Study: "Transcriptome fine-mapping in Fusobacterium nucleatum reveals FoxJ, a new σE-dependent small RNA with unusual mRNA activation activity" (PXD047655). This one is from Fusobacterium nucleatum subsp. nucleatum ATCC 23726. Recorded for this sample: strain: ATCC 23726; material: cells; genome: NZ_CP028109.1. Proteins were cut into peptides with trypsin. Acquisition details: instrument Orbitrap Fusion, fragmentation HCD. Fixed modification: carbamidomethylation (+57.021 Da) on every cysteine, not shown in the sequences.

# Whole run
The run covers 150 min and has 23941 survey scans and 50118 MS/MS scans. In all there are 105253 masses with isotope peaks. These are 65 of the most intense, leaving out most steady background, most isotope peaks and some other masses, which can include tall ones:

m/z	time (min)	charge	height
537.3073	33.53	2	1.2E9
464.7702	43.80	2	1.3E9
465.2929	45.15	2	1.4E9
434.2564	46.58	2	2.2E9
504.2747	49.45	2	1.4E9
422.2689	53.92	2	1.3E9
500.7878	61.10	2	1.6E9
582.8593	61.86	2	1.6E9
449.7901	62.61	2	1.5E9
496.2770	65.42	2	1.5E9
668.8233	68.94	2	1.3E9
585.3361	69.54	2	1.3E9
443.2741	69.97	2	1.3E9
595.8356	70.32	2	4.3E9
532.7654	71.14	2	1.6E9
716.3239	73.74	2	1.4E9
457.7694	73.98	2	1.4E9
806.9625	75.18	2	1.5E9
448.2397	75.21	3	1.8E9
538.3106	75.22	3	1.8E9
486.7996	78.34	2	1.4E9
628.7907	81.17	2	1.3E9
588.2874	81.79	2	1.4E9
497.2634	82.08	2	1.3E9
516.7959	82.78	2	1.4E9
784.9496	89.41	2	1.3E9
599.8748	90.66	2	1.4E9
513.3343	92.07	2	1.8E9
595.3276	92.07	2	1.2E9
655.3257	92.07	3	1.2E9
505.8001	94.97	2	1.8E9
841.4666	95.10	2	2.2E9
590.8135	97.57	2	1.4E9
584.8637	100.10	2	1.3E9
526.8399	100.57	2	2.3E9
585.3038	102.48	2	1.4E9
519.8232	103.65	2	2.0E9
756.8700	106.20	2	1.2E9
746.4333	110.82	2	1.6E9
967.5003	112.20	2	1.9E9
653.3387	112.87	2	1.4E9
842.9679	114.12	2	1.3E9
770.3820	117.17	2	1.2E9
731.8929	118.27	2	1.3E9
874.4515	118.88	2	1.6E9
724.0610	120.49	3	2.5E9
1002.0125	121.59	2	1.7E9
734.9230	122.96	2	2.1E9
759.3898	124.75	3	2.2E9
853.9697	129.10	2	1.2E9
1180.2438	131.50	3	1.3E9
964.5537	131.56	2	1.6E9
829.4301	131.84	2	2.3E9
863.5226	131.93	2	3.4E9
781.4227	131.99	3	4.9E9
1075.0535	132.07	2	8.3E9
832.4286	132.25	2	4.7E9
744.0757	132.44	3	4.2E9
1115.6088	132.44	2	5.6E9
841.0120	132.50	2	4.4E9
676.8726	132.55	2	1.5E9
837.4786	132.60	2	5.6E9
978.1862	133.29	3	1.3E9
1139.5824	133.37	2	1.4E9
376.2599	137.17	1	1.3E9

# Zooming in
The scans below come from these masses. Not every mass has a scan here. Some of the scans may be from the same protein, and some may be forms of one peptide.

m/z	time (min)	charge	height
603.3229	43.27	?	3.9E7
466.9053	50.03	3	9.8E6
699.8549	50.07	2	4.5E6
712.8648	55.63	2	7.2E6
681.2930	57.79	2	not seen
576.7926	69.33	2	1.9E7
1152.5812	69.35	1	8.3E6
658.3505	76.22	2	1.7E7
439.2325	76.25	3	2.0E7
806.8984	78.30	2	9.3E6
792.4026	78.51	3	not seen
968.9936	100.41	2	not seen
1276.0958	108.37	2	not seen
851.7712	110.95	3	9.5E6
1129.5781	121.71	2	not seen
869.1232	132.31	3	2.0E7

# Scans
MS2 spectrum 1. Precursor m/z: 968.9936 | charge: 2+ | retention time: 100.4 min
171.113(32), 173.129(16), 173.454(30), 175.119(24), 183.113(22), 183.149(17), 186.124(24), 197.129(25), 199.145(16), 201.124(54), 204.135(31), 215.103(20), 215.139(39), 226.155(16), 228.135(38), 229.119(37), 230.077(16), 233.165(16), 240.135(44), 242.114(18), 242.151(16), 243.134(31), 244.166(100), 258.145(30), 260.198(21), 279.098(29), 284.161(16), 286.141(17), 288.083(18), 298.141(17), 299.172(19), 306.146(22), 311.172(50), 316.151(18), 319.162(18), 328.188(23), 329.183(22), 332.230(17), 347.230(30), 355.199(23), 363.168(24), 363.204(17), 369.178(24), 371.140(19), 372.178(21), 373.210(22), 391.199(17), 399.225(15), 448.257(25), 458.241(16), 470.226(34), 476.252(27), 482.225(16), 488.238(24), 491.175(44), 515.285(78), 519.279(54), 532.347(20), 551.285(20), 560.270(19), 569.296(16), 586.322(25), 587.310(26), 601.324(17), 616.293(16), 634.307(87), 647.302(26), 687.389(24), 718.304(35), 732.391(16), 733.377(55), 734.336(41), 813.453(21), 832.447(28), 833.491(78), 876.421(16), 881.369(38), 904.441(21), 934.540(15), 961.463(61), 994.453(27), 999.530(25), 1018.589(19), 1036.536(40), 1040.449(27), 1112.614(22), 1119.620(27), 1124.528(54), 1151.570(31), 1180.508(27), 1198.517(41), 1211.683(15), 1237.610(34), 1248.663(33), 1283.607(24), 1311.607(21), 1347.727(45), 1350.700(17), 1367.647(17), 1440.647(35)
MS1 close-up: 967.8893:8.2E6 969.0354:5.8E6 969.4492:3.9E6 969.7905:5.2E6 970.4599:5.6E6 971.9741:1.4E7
Annotated peaks: 244.166 y2 +PK | 560.270 y5 +SND | 647.302 y6 +S | 734.336 y7 +S | 904.441 y9 +GI | 961.463 y10 +G | 1124.528 y11 +Y | 1237.610 y12 +L | 1350.700 y13 +I | 215.103 b2 +VD | 328.188 b3 +L | 587.310 b6 +STA | 226.155 y2-H2O | 569.296 b6-H2O
Interpretation: VDLSTAILYGGISSSNDPK (0.99)
From: von Willebrand factor type A domain protein (HMPREF0397_0220, D5RAI5)
Probably mixed in: GISAFIVEANTPGFSIGKK, charge 2, m/z 968.53; its peaks: 171.113 b2 | 258.145 b3 | 329.183 b4 | 332.230 y3 | 476.252 b5 | 532.347 y5 | 833.491 y8 | 934.540 y9 | 1119.620 y11 | 1248.663 y12 | 1347.727 y13

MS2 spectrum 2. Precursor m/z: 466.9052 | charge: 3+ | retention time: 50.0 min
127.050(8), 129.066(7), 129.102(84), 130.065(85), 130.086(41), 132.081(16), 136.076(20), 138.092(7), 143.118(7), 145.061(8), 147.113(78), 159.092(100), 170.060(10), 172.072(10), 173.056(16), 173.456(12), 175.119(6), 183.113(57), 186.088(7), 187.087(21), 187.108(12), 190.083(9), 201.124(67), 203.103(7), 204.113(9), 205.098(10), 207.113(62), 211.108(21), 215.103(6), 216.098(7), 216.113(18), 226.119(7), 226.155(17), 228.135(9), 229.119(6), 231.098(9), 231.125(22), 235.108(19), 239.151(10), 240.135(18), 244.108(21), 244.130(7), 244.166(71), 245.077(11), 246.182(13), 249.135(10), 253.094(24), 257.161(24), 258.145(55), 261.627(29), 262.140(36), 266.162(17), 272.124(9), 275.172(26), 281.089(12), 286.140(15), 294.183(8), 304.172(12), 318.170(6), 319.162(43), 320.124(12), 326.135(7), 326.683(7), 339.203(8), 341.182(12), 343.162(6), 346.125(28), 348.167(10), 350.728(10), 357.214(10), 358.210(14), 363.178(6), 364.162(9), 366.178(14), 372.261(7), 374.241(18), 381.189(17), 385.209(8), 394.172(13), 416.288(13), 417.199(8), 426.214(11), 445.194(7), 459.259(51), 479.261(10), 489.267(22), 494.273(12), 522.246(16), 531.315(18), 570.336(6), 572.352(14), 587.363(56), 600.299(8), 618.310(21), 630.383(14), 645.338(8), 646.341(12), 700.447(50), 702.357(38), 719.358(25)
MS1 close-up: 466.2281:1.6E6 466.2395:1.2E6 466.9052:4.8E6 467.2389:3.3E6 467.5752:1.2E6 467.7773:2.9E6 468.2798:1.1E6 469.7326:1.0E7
Annotated peaks: 147.113 y1 +K | 275.172 y2 +Q | 138.092 y2 2+ | 374.241 y3 +V | 489.267 y4 +D | 618.310 y5 +E | 719.358 y6 +T | 266.162 b2 +KH | 381.189 b3 +D | 494.273 b4 +I | 129.102 y1-H2O | 130.086 y1-NH3 | 257.161 y2-H2O | 258.145 y2-NH3 | 357.214 y3-NH3 | 600.299 y5-H2O | 249.135 b2-NH3 | 363.178 b3-H2O | 364.162 b3-NH3 | 343.162 int. DVQ | 346.125 int. TED | 366.178 int. HDI | 445.194 int. TEDV | 159.092 W immonium
Interpretation: KHDIWTEDVQK (0.99)
From: von Willebrand factor type A domain protein (HMPREF0397_0220, D5RAI5)
Probably mixed in: EVGWTNPK, charge 2, m/z 465.74; its peaks: 229.119 b2 | 244.166 y2 | 286.140 b3 | 358.210 y3 | 459.259 y4 | 645.338 y5 | 702.357 y6

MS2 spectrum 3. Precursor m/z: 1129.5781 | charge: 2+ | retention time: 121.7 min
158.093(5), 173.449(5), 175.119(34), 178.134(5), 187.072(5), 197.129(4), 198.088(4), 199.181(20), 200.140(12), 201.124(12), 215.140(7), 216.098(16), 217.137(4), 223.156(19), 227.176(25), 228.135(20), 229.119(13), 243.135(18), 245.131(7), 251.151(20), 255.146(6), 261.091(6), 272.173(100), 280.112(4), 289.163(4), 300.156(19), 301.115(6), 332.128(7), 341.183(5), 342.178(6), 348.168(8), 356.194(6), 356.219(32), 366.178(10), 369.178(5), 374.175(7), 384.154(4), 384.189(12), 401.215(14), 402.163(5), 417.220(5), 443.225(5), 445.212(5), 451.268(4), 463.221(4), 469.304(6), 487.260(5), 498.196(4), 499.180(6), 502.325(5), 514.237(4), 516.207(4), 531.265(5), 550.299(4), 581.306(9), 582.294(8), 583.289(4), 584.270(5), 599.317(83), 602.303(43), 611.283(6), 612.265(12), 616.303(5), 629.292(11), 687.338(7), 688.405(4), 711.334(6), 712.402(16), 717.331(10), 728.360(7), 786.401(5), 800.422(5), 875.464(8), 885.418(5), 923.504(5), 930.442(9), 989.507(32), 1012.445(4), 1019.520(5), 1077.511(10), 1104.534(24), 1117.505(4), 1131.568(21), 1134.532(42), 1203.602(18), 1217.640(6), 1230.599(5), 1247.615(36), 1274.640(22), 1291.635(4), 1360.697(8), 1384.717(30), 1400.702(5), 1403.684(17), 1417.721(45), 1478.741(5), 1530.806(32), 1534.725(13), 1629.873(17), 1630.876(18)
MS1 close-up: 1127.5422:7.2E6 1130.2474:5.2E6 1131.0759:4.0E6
Annotated peaks: 175.119 y1 +R | 289.163 y2 +N | 417.220 y3 +Q | 531.265 y4 +N | 602.303 y5 +A | 717.331 y6 +D | 930.442 y8 +NV | 1077.511 y9 +F | 1134.532 y10 +G | 1247.615 y11 +I | 1360.697 y12 +I | 1417.721 y13 +G | 1530.806 y14 +L | 1629.873 y15 +V | 187.072 b2 +GE | 301.115 b3 +N | 402.163 b4 +T | 516.207 b5 +N | 629.292 b6 +I | 728.360 b7 +V | 158.093 y1-NH3 | 514.237 y4-NH3 | 1117.505 y10-NH3 | 1230.599 y11-NH3 | 1400.702 y13-NH3 | 384.154 b4-H2O | 498.196 b5-H2O | 499.180 b5-NH3 | 611.283 b6-H2O | 612.265 b6-NH3 | 711.334 b7-NH3 | 443.225 int. NTNI | 1630.876 y15 M+1
Interpretation: GENTNIVLGIIGFNVDANQNR (0.99)
From: von Willebrand factor type A domain protein (HMPREF0397_0220, D5RAI5)

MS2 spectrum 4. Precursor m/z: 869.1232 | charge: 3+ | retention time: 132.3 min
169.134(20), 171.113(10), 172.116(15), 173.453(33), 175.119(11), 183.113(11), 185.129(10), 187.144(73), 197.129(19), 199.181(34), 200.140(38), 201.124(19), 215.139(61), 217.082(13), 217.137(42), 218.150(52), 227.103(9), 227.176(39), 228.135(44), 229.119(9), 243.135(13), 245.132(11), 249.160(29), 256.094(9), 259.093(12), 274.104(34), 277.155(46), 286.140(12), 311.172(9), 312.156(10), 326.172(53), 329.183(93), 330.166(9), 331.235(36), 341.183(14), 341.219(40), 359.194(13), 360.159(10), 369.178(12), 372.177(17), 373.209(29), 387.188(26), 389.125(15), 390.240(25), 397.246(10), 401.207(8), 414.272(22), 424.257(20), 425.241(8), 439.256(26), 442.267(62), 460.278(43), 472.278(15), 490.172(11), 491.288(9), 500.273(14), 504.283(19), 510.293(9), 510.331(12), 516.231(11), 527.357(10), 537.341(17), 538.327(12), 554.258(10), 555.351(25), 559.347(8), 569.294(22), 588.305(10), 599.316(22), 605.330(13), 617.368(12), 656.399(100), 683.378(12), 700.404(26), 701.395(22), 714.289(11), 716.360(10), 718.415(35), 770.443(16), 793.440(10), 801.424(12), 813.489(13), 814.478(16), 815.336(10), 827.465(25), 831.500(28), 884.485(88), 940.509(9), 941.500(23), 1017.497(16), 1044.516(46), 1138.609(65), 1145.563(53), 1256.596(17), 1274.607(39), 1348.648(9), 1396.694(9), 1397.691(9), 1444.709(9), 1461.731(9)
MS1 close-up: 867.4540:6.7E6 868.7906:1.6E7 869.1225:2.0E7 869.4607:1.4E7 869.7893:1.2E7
Annotated peaks: 218.150 y2 +AK | 331.235 y3 +I | 460.278 y4 +E | 559.347 y5 +V | 656.399 y6 +P | 770.443 y7 +N | 827.465 y8 +G | 884.485 y9 +G | 1044.516 y10 +C | 1145.563 y11 +T | 1274.607 y12 +E | 1444.709 y14 +GI | 1138.609 y21 2+ | 215.139 b2 +TL | 329.183 b3 +N | 442.267 b4 +I | 555.351 b5 +L | 718.415 b6 +Y | 831.500 b7 +I | 200.140 y2-H2O | 201.124 y2-NH3 | 1256.596 y12-H2O | 197.129 b2-H2O | 311.172 b3-H2O | 312.156 b3-NH3 | 424.257 b4-H2O | 425.241 b4-NH3 | 537.341 b5-H2O | 538.327 b5-NH3 | 700.404 b6-H2O | 701.395 b6-NH3 | 813.489 b7-H2O | 814.478 b7-NH3 | 187.144 a2 | 414.272 a4 | 527.357 a5 | 171.113 int. GI | 185.129 int. IA | 199.181 int. IL-CO | 217.082 int. TD | 227.176 int. IL | 228.135 int. LN | 229.119 int. VE | 243.135 int. IE | 249.160 int. LY-CO | 256.094 int. TDG-H2O | 274.104 int. TDG | 277.155 int. LY | 286.140 int. DGI | 326.172 int. PVE | 330.166 int. ITD | 341.219 int. LNI | 387.188 int. ITDG | 389.125 int. CGGN | 390.240 int. ILY | 401.207 int. GIET | 439.256 int. PVEI | 491.288 int. YIIT | 504.283 int. NILY | 510.293 int. PVEIA
Interpretation: TLNILYIITDGIETCGGNPVEIAK via the M+1 peak (0.99)
From: von Willebrand factor type A domain protein (HMPREF0397_0220, D5RAI5)

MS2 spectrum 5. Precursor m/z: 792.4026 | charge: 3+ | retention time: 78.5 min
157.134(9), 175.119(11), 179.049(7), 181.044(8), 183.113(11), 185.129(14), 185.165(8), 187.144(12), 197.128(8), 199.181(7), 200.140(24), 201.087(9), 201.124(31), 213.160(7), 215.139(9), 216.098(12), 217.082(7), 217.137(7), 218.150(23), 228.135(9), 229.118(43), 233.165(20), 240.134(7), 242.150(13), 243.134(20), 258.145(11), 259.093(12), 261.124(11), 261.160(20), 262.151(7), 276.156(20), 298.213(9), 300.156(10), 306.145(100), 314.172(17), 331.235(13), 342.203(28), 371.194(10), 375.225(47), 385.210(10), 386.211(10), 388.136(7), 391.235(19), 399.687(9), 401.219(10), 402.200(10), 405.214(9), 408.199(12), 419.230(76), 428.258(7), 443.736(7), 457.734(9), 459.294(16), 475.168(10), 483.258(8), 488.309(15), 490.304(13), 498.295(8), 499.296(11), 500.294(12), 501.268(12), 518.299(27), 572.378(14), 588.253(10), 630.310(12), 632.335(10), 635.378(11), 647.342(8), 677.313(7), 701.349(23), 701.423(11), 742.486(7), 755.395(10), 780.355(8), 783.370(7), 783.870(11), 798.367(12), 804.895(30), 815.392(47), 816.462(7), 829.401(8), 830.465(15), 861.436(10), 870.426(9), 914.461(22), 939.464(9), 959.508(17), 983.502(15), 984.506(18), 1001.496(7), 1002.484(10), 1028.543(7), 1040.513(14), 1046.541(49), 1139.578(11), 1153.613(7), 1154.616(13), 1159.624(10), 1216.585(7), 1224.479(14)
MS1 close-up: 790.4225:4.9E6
Annotated peaks: 218.150 y2 +AK | 331.235 y3 +I | 459.294 y4 +Q | 572.378 y5 +L | 701.423 y6 +E | 830.465 y7 +E | 959.508 y8 +E | 1046.541 y9 +S | 1159.624 y10 +L | 402.200 b4 | 501.268 b5 +V | 630.310 b6 +E | 701.349 b7 +A | 815.392 b8 +N | 408.199 b8 2+ | 914.461 b9 +V | 457.734 b9 2+ | 1001.496 b10 +S | 1216.585 b12 +TN | 200.140 y2-H2O | 201.124 y2-NH3 | 483.258 b5-H2O | 798.367 b8-NH3 | 399.687 b8-NH3 2+ | 300.156 int. VEA | 371.194 int. ELQ | 388.136 int. EEE | 475.168 int. SEEE
Interpretation: TGDKVEANVSTNLSEEELQIAK (0.99)
From: von Willebrand factor type A domain protein (HMPREF0397_0220, D5RAI5)

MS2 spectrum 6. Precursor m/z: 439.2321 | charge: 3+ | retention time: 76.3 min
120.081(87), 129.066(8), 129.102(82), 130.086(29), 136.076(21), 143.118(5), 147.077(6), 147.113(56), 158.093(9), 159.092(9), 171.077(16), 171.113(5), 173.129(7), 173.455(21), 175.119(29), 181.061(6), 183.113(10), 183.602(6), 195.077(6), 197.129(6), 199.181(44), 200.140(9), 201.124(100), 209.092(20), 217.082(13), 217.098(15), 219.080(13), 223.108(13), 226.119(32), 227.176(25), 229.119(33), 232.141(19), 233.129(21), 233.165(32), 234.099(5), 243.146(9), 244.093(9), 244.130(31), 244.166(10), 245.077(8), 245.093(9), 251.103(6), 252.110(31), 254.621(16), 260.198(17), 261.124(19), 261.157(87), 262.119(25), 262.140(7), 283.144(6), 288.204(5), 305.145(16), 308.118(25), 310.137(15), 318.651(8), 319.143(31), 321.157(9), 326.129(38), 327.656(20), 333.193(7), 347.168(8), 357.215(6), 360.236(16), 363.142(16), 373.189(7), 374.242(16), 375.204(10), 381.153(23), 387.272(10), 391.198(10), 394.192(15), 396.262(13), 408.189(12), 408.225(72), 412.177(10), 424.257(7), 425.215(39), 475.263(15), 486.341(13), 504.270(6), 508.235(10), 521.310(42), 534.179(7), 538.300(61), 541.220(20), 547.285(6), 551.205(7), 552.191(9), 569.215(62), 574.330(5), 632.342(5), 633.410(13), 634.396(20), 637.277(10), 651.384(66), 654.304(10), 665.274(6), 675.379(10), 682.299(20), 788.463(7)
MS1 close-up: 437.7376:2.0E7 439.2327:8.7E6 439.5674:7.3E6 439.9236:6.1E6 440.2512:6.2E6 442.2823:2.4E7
Annotated peaks: 147.113 y1 +K | 261.157 y2 +N | 408.225 y3 +F | 521.310 y4 +I | 634.396 y5 +L | 374.242 y6 2+ +I | 326.129 b3 +GMH | 569.215 b5 +NE | 682.299 b6 +I | 129.102 y1-H2O | 130.086 y1-NH3 | 243.146 y2-H2O | 244.130 y2-NH3 | 391.198 y3-NH3 | 308.118 b3-H2O | 551.205 b5-H2O | 552.191 b5-NH3 | 665.274 b6-NH3 | 541.220 a5 | 654.304 a6 | 363.142 int. HNE-H2O | 375.204 int. IFN | 381.153 int. HNE | 120.081 F immonium
Interpretation: GMHNEILIFNK (0.99)
From: von Willebrand factor type A domain protein (HMPREF0397_0220, D5RAI5)

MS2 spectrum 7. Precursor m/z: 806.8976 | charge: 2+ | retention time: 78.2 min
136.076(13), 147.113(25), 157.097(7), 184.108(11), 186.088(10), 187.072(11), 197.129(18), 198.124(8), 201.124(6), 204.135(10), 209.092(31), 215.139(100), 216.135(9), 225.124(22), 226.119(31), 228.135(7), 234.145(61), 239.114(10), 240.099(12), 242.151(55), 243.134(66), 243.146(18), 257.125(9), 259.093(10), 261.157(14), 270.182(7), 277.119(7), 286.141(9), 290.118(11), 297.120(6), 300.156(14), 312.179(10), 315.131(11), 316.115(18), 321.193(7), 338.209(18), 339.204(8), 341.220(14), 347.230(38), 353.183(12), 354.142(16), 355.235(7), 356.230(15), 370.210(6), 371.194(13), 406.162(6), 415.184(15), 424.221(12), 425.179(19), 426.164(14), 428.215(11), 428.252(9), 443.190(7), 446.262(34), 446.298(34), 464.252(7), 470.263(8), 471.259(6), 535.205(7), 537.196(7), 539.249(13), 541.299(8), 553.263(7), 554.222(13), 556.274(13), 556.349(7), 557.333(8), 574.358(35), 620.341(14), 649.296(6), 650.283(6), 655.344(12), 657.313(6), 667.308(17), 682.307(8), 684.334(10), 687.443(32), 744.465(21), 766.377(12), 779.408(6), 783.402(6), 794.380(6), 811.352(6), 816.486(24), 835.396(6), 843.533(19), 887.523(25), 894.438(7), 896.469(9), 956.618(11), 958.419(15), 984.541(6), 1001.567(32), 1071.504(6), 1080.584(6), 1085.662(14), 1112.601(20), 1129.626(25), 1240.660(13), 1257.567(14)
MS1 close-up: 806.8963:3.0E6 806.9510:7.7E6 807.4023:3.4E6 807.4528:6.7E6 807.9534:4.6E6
Annotated peaks: 147.113 y1 +K | 261.157 y2 +N | 424.221 y3 +Y | 553.263 y4 +E | 682.307 y5 +E | 811.352 y6 +E | 958.419 y7 +F | 1071.504 y8 +I | 1257.567 y10 +DA | 243.146 b2 +NK | 356.230 b3 +I | 471.259 b4 +D | 226.119 b2-NH3 | 339.204 b3-NH3 | 136.076 Y immonium
Interpretation: NKIDAIFEEEYNK (0.90)
From: von Willebrand factor type A domain protein (HMPREF0397_0220, D5RAI5)
Probably mixed in: EILQQNAELQVISK, charge 2, m/z 806.95; its peaks: 234.145 y2 | 243.134 b2 | 347.230 y3 | 446.298 y4 | 574.358 y5 | 687.443 y6 | 816.486 y7 | 887.523 y8 | 1001.567 y9 | 1129.626 y10

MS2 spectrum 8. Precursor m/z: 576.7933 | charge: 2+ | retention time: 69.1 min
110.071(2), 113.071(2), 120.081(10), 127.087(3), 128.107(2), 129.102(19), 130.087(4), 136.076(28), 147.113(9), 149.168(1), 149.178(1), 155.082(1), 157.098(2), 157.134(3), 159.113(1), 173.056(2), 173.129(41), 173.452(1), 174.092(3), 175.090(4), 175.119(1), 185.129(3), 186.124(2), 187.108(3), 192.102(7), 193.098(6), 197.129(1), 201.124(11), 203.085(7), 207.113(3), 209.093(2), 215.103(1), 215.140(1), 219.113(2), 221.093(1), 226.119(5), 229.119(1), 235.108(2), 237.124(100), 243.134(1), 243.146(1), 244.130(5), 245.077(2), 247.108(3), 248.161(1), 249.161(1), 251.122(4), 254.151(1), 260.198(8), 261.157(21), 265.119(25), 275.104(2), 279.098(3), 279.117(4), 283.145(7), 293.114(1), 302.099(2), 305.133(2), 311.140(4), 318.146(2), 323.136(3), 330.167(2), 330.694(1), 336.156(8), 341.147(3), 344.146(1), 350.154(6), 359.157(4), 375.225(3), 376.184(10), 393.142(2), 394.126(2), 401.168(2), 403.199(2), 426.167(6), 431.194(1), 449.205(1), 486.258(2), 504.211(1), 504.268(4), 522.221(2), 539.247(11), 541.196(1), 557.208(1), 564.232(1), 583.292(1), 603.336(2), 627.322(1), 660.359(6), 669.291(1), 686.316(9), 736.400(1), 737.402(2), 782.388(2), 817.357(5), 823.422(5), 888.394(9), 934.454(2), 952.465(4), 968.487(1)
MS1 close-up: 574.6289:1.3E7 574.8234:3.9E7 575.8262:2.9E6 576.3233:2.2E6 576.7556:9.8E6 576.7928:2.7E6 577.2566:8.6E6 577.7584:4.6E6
Annotated peaks: 147.113 y1 +K | 260.198 y2 +L | 375.225 y3 +D | 504.268 y4 +E | 603.336 y5 +V | 660.359 y6 +G | 823.422 y7 +Y | 952.465 y8 +E | 201.124 b2 +SI | 330.167 b3 +E | 129.102 y1-H2O | 130.087 y1-NH3 | 486.258 y4-H2O | 934.454 y8-H2O | 173.129 a2 | 344.146 int. VED | 401.168 int. GVED | 449.205 int. EYGV | 136.076 Y immonium
Interpretation: SIEYGVEDLK (0.99)
From: von Willebrand factor type A domain protein (HMPREF0397_0220, D5RAI5)
Probably mixed in: TYAMFYDNK, charge 2, m/z 576.76; its peaks: 261.157 y2 | 265.119 b2 | 336.156 b3 | 376.184 y3 | 539.247 y4 | 686.316 y5 | 817.357 y6 | 888.394 y7

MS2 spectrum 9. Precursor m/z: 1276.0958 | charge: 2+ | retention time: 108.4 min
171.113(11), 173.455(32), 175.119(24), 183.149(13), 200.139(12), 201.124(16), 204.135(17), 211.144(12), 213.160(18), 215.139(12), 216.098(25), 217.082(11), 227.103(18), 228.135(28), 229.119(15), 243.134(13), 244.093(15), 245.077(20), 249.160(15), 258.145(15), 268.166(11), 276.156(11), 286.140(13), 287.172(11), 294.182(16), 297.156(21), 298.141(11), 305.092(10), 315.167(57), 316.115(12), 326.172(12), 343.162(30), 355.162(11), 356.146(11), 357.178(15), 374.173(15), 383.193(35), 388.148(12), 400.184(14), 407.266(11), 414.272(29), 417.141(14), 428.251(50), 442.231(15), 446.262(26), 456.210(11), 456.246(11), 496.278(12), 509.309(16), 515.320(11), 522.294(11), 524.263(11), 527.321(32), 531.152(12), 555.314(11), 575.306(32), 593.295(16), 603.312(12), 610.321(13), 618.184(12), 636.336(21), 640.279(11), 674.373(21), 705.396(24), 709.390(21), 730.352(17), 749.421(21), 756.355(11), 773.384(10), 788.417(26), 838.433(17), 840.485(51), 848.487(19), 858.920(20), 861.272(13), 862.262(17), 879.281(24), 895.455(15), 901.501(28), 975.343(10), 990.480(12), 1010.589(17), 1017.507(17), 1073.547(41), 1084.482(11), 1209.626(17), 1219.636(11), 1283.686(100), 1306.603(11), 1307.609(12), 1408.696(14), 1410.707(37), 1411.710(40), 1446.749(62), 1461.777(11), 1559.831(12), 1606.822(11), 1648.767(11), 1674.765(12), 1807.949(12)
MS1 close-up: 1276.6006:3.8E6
Annotated peaks: 276.156 y2 +EK | 446.262 y4 +GI | 575.306 y5 +E | 674.373 y6 +V | 788.417 y7 +N | 901.501 y8 +L | 1073.547 y10 +GD | 1283.686 y12 +PI | 1446.749 y13 +Y | 1559.831 y14 +I | 245.077 b2 +DE | 879.281 b8 | 258.145 y2-H2O | 428.251 y4-H2O | 531.152 b5-H2O | 618.184 b6-H2O | 861.272 b8-H2O | 975.343 b9-NH3 | 217.082 a2 | 268.166 int. PIG | 286.140 int. IGD | 305.092 int. SCG | 343.162 int. DLN | 357.178 int. NEL | 383.193 int. PIGD | 388.148 int. GSNE | 400.184 int. GDLN | 442.231 int. DLNV | 456.246 int. LNVE | 496.278 int. PIGDL | 610.321 int. PIGDLN
Interpretation: DESCGSNELIYPIGDLNVEGIEK (0.99)
From: von Willebrand factor type A domain protein (HMPREF0397_0220, D5RAI5)

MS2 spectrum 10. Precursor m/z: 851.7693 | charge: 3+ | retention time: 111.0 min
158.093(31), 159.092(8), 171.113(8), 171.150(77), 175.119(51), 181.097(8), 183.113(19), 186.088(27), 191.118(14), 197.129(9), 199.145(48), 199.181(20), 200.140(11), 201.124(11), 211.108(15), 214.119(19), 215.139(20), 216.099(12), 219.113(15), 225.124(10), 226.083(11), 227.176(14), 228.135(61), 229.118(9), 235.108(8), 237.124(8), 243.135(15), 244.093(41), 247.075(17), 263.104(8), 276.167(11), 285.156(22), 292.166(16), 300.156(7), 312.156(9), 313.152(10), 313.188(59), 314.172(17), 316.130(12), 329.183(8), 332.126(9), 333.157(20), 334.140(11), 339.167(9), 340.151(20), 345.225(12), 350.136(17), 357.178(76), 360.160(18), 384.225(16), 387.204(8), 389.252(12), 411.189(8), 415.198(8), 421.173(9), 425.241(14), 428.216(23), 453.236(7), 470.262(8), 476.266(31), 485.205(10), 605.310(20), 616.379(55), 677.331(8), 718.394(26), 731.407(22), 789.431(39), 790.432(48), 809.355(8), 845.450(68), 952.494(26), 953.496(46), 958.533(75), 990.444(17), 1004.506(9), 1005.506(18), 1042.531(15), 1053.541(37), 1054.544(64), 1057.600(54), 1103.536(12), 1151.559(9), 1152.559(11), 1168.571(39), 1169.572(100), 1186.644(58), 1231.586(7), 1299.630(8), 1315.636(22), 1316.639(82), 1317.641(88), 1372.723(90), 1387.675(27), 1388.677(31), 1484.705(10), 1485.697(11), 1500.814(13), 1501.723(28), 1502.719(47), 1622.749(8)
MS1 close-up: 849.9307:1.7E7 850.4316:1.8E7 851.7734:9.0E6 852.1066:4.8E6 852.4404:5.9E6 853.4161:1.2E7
Annotated peaks: 175.119 y1 +R | 276.167 y2 +T | 389.252 y3 +I | 616.379 y5 +NL | 731.407 y6 +D | 845.450 y7 +N | 958.533 y8 +L | 1057.600 y9 +V | 1186.644 y10 +E | 1372.723 y11 +W | 1500.814 y12 +K | 1042.531 y17 2+ | 228.135 b2 +IN | 357.178 b3 +E | 470.262 b4 +L | 158.093 y1-NH3 | 211.108 b2-NH3 | 339.167 b3-H2O | 340.151 b3-NH3 | 453.236 b4-NH3 | 200.140 a2 | 329.183 a3 | 314.172 int. ELA | 332.126 int. FSD-H2O | 350.136 int. FSD | 415.198 int. WEV | 421.173 int. AFSD | 428.216 int. NELA | 159.092 W immonium
Interpretation: INELAFSDYKWEVLNDNLITR (0.99)
From: von Willebrand factor type A domain protein (HMPREF0397_0220, D5RAI5)

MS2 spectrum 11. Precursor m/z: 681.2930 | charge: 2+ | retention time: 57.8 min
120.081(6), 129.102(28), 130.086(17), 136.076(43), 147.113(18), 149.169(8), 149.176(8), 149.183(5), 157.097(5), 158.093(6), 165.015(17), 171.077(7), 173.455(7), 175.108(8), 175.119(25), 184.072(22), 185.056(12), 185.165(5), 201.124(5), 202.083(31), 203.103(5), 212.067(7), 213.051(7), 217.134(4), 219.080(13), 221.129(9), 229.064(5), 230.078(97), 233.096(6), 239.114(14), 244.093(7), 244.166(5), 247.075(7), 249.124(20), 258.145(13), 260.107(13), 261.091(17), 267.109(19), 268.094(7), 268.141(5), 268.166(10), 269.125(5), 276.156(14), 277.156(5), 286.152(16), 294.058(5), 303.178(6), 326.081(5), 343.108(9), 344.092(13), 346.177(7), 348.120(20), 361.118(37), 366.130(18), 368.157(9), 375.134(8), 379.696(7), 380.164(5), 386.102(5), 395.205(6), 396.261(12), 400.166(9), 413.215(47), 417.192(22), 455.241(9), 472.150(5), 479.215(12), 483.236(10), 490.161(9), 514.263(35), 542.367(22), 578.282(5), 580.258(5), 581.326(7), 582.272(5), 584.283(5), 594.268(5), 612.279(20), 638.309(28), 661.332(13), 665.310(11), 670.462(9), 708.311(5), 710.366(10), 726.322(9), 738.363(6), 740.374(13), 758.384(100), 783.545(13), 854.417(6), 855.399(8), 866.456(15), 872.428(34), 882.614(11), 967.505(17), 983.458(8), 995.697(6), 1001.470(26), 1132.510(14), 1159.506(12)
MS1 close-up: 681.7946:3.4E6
Annotated peaks: 147.113 y1 +K | 276.156 y2 +E | 413.215 y3 +H | 514.263 y4 +T | 661.332 y5 +F | 758.384 y6 +P | 379.696 y6 2+ | 872.428 y7 +N | 1001.470 y8 +E | 1132.510 y9 +M | 230.078 b2 +ND | 361.118 b3 +M | 490.161 b4 +E | 129.102 y1-H2O | 130.086 y1-NH3 | 258.145 y2-H2O | 395.205 y3-H2O | 740.374 y6-H2O | 854.417 y7-H2O | 855.399 y7-NH3 | 983.458 y8-H2O | 212.067 b2-H2O | 213.051 b2-NH3 | 343.108 b3-H2O | 344.092 b3-NH3 | 472.150 b4-H2O | 202.083 a2 | 219.080 int. DM-CO | 221.129 int. FT-CO | 233.096 int. ME-CO | 239.114 int. TH | 244.093 int. EN | 247.075 int. DM | 249.124 int. FT | 261.091 int. ME | 267.109 int. HE | 346.177 int. PFT | 368.157 int. THE | 375.134 int. MEN | 483.236 int. PFTH | 612.279 int. PFTHE | 120.081 F immonium
Interpretation: NDMENPFTHEK (0.99)
From: von Willebrand factor type A domain protein (HMPREF0397_0220, D5RAI5)

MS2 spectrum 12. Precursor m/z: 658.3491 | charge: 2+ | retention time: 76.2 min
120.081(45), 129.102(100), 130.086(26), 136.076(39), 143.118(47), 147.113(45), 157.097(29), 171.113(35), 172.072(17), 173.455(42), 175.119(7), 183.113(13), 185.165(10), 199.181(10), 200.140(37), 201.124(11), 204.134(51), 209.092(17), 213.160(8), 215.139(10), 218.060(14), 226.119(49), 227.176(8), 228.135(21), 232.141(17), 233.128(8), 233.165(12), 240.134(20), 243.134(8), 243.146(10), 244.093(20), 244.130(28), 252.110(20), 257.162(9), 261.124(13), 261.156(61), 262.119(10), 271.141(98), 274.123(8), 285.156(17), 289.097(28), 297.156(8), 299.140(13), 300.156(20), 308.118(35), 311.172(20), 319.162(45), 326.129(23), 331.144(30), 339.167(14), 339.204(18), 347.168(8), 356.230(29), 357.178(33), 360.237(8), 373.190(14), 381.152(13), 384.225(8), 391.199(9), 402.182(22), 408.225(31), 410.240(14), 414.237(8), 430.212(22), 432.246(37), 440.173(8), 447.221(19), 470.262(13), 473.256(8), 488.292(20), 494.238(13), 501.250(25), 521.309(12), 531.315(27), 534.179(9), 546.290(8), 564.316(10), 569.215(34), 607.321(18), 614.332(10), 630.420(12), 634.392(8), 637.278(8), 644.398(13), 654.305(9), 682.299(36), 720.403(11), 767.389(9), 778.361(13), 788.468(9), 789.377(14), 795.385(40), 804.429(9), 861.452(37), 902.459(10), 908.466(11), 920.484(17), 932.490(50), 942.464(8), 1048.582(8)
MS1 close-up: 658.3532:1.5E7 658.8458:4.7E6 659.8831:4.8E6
Same neutral mass as scan 6, at another charge and at about the same time. Recurring here: scan 6's b3, b5, b6, y1, y2, y3, y4 and y5.
Annotated peaks: 147.113 y1 +K | 261.156 y2 +N | 408.225 y3 +F | 521.309 y4 +I | 634.392 y5 +L | 564.316 y9 2+ | 326.129 b3 +GMH | 440.173 b4 +N | 569.215 b5 +E | 682.299 b6 +I | 795.385 b7 +L | 908.466 b8 +I | 129.102 y1-H2O | 130.086 y1-NH3 | 243.146 y2-H2O | 244.130 y2-NH3 | 391.199 y3-NH3 | 308.118 b3-H2O | 778.361 b7-NH3 | 654.305 a6 | 767.389 a7 | 339.167 int. NEI-H2O | 357.178 int. NEI | 381.152 int. HNE | 470.262 int. NEIL | 494.238 int. HNEI | 120.081 F immonium
Interpretation: GMHNEILIFNK (0.90)
From: von Willebrand factor type A domain protein (HMPREF0397_0220, D5RAI5)
Probably mixed in: VGNIAGCIVIDGK, charge 2, m/z 658.36; its peaks: 157.097 b2 | 204.134 y2 | 271.141 b3 | 319.162 y3 | 384.225 b4 | 432.246 y4 | 531.315 y5 | 644.398 y6 | 804.429 y7 | 861.452 y8 | 932.490 y9

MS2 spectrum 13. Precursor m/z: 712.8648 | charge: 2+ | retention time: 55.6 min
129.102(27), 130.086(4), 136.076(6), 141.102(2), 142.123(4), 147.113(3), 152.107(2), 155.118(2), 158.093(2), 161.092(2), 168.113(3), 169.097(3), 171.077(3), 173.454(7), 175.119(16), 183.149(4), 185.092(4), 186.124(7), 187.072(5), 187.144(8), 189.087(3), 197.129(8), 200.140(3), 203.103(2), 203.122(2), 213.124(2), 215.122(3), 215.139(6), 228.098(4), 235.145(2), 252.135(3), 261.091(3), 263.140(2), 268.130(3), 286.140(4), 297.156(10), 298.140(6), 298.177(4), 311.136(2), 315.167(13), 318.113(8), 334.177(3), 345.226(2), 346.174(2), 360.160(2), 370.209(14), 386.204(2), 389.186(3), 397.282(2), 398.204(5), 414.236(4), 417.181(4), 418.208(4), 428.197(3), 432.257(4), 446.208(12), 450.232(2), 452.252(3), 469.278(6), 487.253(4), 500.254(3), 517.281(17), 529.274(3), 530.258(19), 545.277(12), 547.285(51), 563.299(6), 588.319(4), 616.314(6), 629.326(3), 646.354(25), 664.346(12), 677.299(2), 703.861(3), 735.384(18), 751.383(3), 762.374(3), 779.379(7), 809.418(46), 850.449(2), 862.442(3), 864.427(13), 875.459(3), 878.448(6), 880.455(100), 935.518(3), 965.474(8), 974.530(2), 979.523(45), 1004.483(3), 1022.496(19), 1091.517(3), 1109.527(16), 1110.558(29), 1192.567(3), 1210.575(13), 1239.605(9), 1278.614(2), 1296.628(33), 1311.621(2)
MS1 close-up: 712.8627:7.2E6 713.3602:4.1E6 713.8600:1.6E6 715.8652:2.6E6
Annotated peaks: 175.119 y1 +R | 450.232 y4 +STS | 547.285 y5 +P | 646.354 y6 +V | 809.418 y7 +Y | 880.455 y8 +A | 979.523 y9 +V | 1110.558 y10 +M | 1239.605 y11 +E | 1296.628 y12 +G | 186.124 b2 +KG | 315.167 b3 +E | 446.208 b4 +M | 545.277 b5 +V | 616.314 b6 +A | 779.379 b7 +Y | 878.448 b8 +V | 158.093 y1-NH3 | 346.174 y3-NH3 | 529.274 y5-H2O | 530.258 y5-NH3 | 629.326 y6-NH3 | 862.442 y8-H2O | 1278.614 y12-H2O | 168.113 b2-H2O | 169.097 b2-NH3 | 297.156 b3-H2O | 298.140 b3-NH3 | 428.197 b4-H2O | 517.281 a5 | 588.319 a6 | 751.383 a7 | 850.449 a8 | 703.861 prec-H2O 2+ | 161.092 int. ST-CO | 171.077 int. ST-H2O | 185.092 int. PS | 187.072 int. GE | 189.087 int. ST | 197.129 int. VP | 235.145 int. YV-CO | 261.091 int. EM | 263.140 int. YV | 268.130 int. PST-H2O | 286.140 int. PST | 318.113 int. GEM | 334.177 int. VAY | 360.160 int. EMV | 417.181 int. GEMV | 136.076 Y immonium
Interpretation: KGEMVAYVPSTSR (0.99)
From: von Willebrand factor type A domain protein (HMPREF0397_0220, D5RAI5)
Probably mixed in: LTTSGTEATMSAVR, charge 2, m/z 712.86; its peaks: 215.139 b2 | 345.226 y3 | 432.257 y4 | 563.299 y5 | 664.346 y6 | 735.384 y7 | 864.427 y8 | 965.474 y9 | 1022.496 y10 | 1109.527 y11 | 1210.575 y12 | 1311.621 y13

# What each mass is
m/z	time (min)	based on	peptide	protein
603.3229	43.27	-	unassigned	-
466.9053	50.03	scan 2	KHDIWTEDVQK	von Willebrand factor type A domain protein (D5RAI5)
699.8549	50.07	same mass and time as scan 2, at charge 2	KHDIWTEDVQK	von Willebrand factor type A domain protein (D5RAI5)
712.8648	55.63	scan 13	KGEMVAYVPSTSR	von Willebrand factor type A domain protein (D5RAI5)
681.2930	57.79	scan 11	NDMENPFTHEK	von Willebrand factor type A domain protein (D5RAI5)
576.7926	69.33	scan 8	SIEYGVEDLK	von Willebrand factor type A domain protein (D5RAI5)
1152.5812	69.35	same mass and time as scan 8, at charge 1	SIEYGVEDLK	von Willebrand factor type A domain protein (D5RAI5)
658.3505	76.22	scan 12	GMHNEILIFNK	von Willebrand factor type A domain protein (D5RAI5)
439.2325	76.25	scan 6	GMHNEILIFNK	von Willebrand factor type A domain protein (D5RAI5)
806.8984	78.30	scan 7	NKIDAIFEEEYNK	von Willebrand factor type A domain protein (D5RAI5)
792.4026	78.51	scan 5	TGDKVEANVSTNLSEEELQIAK	von Willebrand factor type A domain protein (D5RAI5)
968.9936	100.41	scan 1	VDLSTAILYGGISSSNDPK	von Willebrand factor type A domain protein (D5RAI5)
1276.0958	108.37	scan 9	DESCGSNELIYPIGDLNVEGIEK	von Willebrand factor type A domain protein (D5RAI5)
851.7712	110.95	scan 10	INELAFSDYKWEVLNDNLITR	von Willebrand factor type A domain protein (D5RAI5)
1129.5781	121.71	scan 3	GENTNIVLGIIGFNVDANQNR	von Willebrand factor type A domain protein (D5RAI5)
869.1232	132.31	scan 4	TLNILYIITDGIETCGGNPVEIAK via the M+1 peak	von Willebrand factor type A domain protein (D5RAI5)

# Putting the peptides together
- Scans 1, 2, 3, 4, 5, 6, 7, 8, 9, 10, 11, 12 and 13: 12 peptides of von Willebrand factor type A domain protein (HMPREF0397_0220, D5RAI5). These scans cover residues 43-64, 101-111, 160-170, 236-258, 274-283, 290-313, 317-337, 366-386, 389-399, 411-429, 453-465 and 481-493 of its 530 residues.